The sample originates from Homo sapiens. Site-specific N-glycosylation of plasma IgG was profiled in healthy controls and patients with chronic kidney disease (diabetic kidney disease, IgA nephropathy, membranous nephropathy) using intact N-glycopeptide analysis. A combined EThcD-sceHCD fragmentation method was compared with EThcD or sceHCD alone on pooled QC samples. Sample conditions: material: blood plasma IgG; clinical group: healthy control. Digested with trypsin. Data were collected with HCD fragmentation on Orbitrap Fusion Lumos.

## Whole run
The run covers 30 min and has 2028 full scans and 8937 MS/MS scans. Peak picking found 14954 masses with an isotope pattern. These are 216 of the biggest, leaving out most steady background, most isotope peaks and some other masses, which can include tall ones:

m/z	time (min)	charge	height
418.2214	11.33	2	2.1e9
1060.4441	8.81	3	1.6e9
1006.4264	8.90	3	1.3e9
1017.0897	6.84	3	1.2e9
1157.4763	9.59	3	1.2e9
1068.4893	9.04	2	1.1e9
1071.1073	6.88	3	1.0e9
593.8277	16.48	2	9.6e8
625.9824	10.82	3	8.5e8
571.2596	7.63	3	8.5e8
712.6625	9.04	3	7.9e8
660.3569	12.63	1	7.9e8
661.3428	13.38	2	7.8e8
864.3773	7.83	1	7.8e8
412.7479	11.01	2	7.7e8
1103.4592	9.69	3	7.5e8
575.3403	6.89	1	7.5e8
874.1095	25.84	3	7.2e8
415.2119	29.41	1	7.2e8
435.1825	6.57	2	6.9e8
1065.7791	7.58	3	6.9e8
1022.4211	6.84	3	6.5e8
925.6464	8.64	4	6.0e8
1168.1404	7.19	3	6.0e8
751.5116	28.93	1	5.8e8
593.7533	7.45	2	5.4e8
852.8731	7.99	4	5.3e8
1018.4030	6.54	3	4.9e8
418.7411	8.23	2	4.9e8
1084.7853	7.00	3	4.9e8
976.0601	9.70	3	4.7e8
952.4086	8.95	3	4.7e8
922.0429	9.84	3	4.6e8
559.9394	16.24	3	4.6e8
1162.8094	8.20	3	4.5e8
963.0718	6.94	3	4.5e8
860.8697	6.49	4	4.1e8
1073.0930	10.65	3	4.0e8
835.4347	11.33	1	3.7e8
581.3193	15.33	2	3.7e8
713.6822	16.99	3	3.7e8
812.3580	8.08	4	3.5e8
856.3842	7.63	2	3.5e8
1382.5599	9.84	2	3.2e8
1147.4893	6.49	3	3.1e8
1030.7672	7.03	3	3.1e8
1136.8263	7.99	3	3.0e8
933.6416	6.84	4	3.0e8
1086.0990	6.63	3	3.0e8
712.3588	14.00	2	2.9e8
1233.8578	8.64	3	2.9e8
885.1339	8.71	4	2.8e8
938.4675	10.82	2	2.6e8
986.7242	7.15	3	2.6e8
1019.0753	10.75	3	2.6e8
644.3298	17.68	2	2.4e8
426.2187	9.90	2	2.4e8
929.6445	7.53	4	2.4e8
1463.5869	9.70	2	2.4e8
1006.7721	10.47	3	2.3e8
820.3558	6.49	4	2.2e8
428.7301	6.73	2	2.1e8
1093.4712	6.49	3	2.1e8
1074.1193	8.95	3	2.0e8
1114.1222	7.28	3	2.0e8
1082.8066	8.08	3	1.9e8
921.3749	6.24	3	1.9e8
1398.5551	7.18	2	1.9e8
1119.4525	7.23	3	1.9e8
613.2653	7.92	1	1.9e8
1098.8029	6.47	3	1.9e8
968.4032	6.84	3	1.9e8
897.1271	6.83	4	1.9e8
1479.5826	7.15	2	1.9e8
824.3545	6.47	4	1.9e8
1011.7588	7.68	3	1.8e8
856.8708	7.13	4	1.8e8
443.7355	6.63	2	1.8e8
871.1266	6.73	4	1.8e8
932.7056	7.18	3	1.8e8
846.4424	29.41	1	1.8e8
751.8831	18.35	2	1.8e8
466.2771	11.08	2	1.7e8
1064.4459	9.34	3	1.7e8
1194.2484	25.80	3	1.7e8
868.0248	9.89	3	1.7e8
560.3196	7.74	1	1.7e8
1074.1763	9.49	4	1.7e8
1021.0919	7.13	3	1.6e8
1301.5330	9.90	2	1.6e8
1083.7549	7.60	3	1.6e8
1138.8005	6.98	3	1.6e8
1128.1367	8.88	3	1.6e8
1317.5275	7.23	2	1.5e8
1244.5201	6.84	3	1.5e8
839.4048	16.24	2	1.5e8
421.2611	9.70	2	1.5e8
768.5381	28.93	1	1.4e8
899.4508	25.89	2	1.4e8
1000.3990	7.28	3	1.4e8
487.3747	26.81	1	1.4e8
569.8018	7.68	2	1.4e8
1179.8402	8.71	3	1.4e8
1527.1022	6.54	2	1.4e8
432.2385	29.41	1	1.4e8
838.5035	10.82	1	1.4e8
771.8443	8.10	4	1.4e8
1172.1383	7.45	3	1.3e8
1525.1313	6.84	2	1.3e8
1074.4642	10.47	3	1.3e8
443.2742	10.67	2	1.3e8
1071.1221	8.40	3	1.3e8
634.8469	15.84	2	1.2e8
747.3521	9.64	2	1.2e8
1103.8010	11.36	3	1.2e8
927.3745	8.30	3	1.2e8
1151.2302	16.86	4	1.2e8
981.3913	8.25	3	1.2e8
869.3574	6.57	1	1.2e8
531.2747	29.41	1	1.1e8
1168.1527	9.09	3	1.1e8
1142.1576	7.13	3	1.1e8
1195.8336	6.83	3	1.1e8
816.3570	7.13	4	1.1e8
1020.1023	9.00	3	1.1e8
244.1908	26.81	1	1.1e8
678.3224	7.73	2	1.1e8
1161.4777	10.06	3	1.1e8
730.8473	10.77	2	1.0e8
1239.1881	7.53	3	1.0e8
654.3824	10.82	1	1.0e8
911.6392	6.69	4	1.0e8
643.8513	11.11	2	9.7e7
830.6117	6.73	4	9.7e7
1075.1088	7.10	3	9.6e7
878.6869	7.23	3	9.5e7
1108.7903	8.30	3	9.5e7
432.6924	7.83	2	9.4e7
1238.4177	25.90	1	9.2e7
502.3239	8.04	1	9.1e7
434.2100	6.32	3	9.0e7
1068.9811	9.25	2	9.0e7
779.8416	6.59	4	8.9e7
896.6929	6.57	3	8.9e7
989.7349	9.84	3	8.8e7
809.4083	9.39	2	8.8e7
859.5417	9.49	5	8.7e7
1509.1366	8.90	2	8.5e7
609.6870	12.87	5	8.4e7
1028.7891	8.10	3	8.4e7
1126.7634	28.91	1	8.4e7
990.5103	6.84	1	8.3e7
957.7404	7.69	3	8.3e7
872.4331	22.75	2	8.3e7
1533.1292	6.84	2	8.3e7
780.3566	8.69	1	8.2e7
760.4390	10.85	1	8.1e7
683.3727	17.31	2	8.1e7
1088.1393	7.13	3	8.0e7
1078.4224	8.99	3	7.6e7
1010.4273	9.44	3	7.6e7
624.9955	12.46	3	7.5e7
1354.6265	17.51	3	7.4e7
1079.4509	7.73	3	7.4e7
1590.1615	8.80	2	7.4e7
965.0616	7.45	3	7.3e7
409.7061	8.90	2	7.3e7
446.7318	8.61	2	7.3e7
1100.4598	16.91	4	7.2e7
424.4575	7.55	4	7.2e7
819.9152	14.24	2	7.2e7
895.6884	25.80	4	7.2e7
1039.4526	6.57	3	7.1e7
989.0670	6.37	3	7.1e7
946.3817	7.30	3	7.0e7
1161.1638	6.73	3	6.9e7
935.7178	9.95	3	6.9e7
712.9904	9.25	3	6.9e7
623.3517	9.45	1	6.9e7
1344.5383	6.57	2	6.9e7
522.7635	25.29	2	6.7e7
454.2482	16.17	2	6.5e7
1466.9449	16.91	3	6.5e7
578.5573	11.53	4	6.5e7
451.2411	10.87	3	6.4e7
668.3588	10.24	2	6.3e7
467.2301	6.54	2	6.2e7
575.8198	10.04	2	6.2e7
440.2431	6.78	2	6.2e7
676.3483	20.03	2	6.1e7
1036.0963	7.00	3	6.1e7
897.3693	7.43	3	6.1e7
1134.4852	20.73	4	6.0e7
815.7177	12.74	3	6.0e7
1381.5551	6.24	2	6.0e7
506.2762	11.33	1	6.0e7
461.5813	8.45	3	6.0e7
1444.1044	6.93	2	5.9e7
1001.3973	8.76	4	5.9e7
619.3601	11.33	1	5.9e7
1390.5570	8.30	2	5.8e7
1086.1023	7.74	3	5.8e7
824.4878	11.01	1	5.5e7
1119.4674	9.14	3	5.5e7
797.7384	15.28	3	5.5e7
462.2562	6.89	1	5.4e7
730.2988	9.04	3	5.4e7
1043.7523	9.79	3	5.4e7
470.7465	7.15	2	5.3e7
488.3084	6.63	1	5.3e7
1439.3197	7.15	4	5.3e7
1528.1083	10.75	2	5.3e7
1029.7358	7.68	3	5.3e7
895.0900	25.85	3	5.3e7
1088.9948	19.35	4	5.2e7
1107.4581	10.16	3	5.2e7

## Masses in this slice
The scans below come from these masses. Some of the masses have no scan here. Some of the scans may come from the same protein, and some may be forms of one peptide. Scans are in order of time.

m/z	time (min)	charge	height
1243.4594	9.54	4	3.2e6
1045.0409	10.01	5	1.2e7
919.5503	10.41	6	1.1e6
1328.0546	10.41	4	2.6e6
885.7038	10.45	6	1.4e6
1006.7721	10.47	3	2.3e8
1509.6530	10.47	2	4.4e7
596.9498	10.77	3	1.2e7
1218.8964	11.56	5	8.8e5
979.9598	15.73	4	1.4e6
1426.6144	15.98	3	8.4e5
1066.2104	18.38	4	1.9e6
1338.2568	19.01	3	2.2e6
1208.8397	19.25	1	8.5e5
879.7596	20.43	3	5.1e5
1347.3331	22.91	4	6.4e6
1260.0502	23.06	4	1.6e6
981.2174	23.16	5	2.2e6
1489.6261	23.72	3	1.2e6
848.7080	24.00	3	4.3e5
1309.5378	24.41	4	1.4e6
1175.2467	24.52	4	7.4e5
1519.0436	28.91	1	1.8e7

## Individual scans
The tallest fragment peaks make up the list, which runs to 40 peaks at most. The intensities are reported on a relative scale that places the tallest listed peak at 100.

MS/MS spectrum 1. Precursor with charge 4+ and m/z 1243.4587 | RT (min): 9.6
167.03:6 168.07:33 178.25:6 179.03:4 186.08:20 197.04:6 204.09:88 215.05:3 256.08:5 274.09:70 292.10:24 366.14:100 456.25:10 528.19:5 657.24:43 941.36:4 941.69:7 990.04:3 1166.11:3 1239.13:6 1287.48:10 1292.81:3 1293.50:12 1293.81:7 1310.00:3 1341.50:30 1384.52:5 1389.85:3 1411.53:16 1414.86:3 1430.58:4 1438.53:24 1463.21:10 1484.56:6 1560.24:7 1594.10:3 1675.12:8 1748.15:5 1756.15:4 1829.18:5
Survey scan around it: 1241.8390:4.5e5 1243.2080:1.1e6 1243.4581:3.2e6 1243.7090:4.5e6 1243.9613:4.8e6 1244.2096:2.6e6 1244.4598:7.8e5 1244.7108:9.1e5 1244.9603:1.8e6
Ranked matches: no confident match

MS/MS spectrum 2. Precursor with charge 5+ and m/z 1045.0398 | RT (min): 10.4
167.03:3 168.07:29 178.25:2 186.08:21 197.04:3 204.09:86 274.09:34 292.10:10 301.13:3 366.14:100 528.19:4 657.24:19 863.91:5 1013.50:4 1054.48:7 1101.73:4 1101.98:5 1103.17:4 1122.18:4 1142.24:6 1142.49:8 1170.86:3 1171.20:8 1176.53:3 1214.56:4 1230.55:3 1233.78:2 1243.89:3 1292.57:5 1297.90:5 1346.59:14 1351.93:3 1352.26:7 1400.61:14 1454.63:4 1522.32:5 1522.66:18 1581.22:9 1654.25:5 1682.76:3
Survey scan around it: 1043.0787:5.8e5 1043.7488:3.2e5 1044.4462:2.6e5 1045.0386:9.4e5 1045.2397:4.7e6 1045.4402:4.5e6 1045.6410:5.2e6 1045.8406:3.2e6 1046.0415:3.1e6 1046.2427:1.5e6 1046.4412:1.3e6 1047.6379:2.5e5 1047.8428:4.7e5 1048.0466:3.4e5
Ranked matches: no peptide assigned

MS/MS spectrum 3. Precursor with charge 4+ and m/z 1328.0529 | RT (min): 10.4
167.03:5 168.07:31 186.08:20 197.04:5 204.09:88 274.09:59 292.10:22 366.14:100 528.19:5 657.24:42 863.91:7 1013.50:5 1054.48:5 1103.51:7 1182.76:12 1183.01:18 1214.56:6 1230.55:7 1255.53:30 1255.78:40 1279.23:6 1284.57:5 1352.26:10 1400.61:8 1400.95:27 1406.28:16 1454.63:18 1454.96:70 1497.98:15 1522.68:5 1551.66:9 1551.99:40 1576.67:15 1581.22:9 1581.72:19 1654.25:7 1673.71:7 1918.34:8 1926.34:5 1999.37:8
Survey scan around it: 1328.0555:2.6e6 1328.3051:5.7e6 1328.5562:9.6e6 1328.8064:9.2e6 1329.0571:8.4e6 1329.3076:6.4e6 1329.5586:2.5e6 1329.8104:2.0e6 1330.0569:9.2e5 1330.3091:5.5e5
Ranked matches: no reliable match

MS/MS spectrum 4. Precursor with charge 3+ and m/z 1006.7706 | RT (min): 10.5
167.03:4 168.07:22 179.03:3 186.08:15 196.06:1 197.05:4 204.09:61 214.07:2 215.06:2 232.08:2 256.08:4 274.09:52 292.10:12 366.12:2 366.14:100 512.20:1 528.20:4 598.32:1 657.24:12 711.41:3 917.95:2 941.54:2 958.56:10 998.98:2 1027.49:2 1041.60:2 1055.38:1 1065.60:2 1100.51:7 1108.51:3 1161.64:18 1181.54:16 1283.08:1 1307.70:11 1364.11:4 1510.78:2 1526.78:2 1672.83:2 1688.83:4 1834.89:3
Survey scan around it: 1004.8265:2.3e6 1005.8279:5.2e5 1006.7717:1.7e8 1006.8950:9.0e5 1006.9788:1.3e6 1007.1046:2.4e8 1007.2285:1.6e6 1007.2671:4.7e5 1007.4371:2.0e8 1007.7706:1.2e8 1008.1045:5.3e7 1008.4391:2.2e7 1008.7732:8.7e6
Ranked matches: {"TPLTAN[+2059.7349]ITK": "90%"}
Labelled peaks:
168.07  ox HexNAc-2H2O
186.08  ox HexNAc-H2O
204.09  ox HexNAc
274.09  ox NeuAc-H2O
292.10  ox NeuAc
366.14  ox HexHexNAc
512.20  ox HexHexNAcFuc
528.20  ox Hex2HexNAc
598.32  b(6)
657.24  ox HexHexNAcNeuAc
711.41  b(7)
958.56  Y0
1161.64  Y1
1307.70  Y1+Fuc
1510.78  Y2+Fuc
1526.78  Y3
1688.83  Y4

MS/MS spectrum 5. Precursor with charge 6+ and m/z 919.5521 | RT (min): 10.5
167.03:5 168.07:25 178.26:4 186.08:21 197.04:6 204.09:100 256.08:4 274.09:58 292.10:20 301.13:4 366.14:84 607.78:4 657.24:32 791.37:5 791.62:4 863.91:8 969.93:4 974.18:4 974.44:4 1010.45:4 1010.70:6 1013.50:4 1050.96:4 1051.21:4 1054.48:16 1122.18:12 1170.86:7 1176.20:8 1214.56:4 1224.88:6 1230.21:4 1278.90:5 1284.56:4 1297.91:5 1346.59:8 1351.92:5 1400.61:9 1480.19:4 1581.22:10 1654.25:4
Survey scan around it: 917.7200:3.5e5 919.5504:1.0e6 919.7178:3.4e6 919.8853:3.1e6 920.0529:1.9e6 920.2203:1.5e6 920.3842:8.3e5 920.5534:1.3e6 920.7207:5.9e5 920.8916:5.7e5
Ranked matches: no reliable match

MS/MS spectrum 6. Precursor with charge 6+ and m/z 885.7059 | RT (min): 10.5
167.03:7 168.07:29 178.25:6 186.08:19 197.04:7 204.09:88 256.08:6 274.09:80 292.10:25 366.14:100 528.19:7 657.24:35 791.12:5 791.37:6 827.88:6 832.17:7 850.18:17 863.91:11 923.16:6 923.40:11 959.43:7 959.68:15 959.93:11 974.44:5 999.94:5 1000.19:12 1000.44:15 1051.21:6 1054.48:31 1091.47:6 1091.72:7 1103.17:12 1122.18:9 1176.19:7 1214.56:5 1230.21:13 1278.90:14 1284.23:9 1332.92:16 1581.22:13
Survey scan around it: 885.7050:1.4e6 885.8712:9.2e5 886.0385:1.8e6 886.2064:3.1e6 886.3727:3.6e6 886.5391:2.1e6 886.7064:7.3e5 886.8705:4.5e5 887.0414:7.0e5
Ranked matches: unknown

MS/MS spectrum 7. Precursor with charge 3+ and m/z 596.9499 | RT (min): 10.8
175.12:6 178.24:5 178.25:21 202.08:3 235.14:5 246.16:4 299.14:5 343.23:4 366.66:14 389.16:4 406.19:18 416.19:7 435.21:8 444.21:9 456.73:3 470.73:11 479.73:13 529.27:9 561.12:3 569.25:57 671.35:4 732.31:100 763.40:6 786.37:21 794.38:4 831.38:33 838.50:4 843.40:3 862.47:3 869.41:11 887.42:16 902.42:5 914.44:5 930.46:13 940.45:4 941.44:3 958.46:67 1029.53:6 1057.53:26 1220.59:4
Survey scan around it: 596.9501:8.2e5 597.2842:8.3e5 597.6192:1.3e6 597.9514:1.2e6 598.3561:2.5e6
Ranked matches: {"NSLRAEDTAVYYC[+57.0215]AR": "99%"}
Labelled peaks:
175.12  y(1)
202.08  b(2)
246.16  y(2)
366.66  y(5)^2
389.16  y(3)-NH3
406.19  y(3)
416.19  y(6)^2
435.21  b(8)-H2O^2
444.21  b(8)^2
470.73  b(9)-H2O^2
479.73  b(9)^2
529.27  b(10)^2
569.25  y(4)
671.35  b(6)
732.31  y(5)
786.37  b(7)
794.38  y(13)^2
831.38  y(6)
869.41  b(8)-H2O
887.42  b(8)
902.42  y(7)
930.46  a(9)
940.45  b(9)-H2O
941.44  b(9)-NH3
958.46  b(9)
1029.53  a(10)
1057.53  b(10)
1220.59  b(11)

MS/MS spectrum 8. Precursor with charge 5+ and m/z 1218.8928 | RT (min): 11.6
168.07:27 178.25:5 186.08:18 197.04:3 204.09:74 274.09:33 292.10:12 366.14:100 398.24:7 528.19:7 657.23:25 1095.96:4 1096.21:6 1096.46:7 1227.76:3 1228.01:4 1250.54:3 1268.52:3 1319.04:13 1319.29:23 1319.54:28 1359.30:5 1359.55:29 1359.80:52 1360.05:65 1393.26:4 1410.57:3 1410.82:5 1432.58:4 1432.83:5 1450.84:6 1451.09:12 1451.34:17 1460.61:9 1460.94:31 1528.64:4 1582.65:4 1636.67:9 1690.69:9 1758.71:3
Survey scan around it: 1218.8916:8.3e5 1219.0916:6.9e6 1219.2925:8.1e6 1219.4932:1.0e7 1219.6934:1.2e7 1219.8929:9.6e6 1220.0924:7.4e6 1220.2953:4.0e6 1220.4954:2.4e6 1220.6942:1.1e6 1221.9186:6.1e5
Ranked matches: no peptide assigned

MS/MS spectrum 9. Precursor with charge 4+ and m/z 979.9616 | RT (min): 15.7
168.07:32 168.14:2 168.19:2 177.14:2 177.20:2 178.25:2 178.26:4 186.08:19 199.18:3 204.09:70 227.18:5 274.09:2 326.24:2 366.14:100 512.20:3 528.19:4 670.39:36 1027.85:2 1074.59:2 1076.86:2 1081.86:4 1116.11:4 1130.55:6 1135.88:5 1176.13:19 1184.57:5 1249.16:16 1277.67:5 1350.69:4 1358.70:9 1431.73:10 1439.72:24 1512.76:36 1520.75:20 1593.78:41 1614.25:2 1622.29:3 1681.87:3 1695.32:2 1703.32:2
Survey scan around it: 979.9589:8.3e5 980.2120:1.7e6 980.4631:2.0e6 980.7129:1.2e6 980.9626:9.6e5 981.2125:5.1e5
Ranked matches: unknown

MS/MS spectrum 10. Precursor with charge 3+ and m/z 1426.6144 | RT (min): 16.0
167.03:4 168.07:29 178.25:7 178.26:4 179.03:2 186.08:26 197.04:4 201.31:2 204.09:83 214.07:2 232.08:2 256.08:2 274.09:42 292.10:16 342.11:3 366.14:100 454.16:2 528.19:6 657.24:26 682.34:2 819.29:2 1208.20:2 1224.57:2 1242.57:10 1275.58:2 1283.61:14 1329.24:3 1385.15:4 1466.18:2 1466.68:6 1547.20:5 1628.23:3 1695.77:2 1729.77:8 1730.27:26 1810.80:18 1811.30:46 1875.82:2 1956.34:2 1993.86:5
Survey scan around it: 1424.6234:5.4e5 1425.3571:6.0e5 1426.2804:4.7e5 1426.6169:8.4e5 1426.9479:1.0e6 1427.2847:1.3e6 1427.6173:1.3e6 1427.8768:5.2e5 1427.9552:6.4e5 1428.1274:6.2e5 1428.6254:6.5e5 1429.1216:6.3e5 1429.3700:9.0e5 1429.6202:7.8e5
Ranked matches: no peptide assigned

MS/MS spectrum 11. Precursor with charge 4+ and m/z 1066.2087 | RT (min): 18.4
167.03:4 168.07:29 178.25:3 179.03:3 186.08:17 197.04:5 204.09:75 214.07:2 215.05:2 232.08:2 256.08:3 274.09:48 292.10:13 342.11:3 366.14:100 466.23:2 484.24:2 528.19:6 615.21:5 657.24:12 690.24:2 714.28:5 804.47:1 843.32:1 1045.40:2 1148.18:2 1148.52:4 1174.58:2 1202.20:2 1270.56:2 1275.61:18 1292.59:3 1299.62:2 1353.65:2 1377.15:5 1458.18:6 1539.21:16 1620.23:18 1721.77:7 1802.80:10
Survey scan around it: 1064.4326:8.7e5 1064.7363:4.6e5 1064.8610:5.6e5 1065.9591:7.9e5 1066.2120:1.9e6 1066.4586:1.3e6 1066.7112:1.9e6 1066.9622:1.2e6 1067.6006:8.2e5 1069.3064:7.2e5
Ranked matches: {"LAGKPTHVN[+1913.6770]VSVVMAEVDGTC[+57.0215]Y selected as M+1": "90%"}
Labelled peaks:
168.07  ox HexNAc-2H2O
186.08  ox HexNAc-H2O
204.09  ox HexNAc
274.09  ox NeuAc-H2O
292.10  ox NeuAc
342.11  y(2)
366.14  ox HexHexNAc
528.19  ox Hex2HexNAc
615.21  y(5)
657.24  ox HexHexNAcNeuAc
714.28  y(6)
804.47  b(8)
843.32  y(7)
1045.40  y(9)
1275.61  Y1^2
1377.15  Y2^2
1458.18  Y3^2
1539.21  Y4^2
1620.23  Y5^2

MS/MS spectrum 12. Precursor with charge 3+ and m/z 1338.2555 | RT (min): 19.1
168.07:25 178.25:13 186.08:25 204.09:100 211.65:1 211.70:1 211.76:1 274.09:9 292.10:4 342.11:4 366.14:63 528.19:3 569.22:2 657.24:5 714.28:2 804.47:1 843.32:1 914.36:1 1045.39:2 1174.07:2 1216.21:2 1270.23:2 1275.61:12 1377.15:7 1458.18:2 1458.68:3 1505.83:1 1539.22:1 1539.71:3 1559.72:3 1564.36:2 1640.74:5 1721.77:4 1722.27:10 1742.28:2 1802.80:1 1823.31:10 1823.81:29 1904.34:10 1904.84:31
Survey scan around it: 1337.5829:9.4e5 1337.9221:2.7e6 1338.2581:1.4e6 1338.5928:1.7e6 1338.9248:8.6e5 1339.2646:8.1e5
Ranked matches: {"LAGKPTHVNVSVVMAEVDGTC[+57.0215]Y, glycosylated (about 1664 Da of glycan, composition uncertain), taking the precursor as the M+2 isotope peak": "90%"}
Labelled peaks:
168.07  ox HexNAc-2H2O
186.08  ox HexNAc-H2O
204.09  ox HexNAc
342.11  y(2)
366.14  ox HexHexNAc
528.19  ox Hex2HexNAc
714.28  y(6)
804.47  b(8)
843.32  y(7)
914.36  y(8)
1045.39  y(9)
1174.07  Y0^2
1275.61  Y1^2
1377.15  Y2^2
1458.18  Y3^2
1458.68  Y3^2 13C
1539.22  Y4^2
1539.71  Y4^2 13C

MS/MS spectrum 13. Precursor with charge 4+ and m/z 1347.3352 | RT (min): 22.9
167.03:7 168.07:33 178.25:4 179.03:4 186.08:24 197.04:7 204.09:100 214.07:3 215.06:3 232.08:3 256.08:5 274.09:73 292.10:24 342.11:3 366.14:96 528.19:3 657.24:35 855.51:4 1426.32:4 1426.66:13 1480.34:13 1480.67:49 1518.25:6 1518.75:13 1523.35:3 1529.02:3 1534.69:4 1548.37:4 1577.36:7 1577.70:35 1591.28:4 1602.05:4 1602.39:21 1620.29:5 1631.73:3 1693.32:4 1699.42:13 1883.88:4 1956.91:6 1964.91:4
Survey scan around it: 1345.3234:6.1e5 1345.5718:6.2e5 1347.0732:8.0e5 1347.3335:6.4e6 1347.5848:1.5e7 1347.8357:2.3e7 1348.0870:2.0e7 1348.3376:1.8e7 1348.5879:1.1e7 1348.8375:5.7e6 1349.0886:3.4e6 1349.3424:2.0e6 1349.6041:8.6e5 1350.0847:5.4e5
Ranked matches: unknown

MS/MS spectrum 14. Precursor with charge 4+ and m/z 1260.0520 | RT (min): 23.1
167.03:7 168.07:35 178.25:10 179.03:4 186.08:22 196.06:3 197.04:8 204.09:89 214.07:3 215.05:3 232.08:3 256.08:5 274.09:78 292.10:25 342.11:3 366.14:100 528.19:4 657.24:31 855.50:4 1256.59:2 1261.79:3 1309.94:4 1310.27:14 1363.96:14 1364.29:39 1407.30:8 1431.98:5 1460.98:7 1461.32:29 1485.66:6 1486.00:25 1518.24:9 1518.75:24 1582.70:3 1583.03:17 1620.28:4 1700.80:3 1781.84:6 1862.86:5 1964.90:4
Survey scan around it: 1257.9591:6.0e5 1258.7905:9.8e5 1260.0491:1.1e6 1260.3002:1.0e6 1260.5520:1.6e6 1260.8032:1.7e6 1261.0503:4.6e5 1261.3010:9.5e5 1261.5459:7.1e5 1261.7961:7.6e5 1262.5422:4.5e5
Ranked matches: no confident match

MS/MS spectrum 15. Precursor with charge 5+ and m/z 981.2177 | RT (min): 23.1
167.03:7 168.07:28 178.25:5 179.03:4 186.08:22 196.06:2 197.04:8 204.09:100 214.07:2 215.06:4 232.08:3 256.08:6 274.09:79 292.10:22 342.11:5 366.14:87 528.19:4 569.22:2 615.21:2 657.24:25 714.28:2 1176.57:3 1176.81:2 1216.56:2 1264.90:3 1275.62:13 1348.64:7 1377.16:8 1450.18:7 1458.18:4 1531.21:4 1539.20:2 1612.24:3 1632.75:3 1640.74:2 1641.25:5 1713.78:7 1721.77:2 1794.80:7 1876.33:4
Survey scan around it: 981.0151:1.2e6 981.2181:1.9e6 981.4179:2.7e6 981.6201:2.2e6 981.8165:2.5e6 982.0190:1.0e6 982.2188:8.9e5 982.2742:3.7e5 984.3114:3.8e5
Ranked matches: not identified

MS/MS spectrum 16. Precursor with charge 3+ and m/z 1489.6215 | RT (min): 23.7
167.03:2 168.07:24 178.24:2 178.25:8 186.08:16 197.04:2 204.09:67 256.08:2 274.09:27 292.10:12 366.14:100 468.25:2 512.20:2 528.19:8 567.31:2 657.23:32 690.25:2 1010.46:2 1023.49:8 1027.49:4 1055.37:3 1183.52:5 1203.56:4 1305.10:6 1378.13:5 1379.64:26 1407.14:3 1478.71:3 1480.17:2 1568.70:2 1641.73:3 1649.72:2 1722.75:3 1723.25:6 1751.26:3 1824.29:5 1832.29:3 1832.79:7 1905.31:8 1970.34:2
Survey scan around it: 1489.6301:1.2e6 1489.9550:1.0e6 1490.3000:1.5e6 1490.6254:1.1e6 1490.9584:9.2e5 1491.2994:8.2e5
Ranked matches: {"N[+2059.7349]VSC[+57.0215]PQLEVPVC[+57.0215]PSGFQLSC[+57.0215]K selected as M+1": "90%"}
Labelled peaks:
168.07  ox HexNAc-2H2O
186.08  ox HexNAc-H2O
204.09  ox HexNAc
274.09  ox NeuAc-H2O
292.10  ox NeuAc
366.14  ox HexHexNAc
468.25  internal-PQLE
512.20  ox HexHexNAcFuc
528.19  ox Hex2HexNAc
567.31  internal-PQLEV
657.23  ox HexHexNAcNeuAc
1010.46  b(9)-NH3
1023.49  y(9)
1027.49  b(9)
1183.52  y(10)
1203.56  Y0^2
1305.10  Y1^2
1378.13  Y1+Fuc^2
1379.64  y(12)
1478.71  y(13)
1568.70  Y4^2
1649.72  Y5^2

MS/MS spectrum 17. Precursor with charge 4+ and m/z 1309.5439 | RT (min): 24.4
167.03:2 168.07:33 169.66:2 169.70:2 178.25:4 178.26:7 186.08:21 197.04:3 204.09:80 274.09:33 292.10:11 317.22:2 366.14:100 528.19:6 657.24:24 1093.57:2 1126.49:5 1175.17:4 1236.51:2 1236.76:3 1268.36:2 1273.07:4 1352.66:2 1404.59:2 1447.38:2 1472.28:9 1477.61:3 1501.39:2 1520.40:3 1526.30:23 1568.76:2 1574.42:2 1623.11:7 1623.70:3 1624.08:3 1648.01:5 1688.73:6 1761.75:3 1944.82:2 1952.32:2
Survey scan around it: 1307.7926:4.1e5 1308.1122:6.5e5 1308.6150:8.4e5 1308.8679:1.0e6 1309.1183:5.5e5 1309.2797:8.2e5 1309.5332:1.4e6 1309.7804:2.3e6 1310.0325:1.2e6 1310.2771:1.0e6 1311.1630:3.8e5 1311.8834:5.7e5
Ranked matches: no confident match

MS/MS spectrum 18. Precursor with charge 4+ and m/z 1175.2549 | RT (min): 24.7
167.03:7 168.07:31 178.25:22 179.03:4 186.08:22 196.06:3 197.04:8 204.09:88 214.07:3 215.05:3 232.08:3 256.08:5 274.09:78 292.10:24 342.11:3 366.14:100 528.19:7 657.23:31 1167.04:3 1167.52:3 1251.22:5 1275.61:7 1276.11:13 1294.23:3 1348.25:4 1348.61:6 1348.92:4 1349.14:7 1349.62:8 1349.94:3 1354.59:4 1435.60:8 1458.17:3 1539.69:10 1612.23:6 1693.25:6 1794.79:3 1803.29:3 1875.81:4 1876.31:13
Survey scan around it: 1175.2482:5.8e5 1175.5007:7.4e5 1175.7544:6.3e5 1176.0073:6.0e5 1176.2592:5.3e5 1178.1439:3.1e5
Ranked matches: unidentified

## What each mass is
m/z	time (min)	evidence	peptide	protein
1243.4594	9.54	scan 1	unassigned	-
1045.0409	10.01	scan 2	unassigned	-
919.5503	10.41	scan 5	unassigned	-
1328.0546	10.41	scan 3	unassigned	-
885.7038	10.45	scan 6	unassigned	-
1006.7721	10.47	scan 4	TPLTAN[+2059.7349]ITK	Immunoglobulin alpha-2 heavy chain (P0DOX2) (or a close relative)
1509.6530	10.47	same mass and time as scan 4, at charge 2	TPLTAN[+2059.7349]ITK	Immunoglobulin alpha-2 heavy chain (P0DOX2) (or a close relative)
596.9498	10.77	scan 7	NSLRAEDTAVYYC[+57.0215]AR	Immunoglobulin alpha-2 heavy chain (P0DOX2) (or a close relative)
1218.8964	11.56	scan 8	unassigned	-
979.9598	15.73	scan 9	unassigned	-
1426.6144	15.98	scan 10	unassigned	-
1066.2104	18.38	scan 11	LAGKPTHVN[+1913.6770]VSVVMAEVDGTC[+57.0215]Y selected as M+1	IGHA1
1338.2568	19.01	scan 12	LAGKPTHVNVSVVMAEVDGTC[+57.0215]Y with an N-glycan of about 1664 Da, composition not settled, taking the precursor as the M+2 isotope peak	IGHA1
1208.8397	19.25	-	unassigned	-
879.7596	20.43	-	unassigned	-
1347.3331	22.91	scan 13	unassigned	-
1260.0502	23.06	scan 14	unassigned	-
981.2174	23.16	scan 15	unassigned	-
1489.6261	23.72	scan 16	N[+2059.7349]VSC[+57.0215]PQLEVPVC[+57.0215]PSGFQLSC[+57.0215]K selected as M+1	VWF
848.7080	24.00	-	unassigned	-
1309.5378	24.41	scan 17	unassigned	-
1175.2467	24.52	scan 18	unassigned	-
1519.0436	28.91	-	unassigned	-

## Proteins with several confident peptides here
- Scans 4 and 7: 2 peptides of Immunoglobulin alpha-2 heavy chain (P0DOX2). These scans cover residues 83-97 and 315-323 of its 455 residues. Each could also come from a close relative.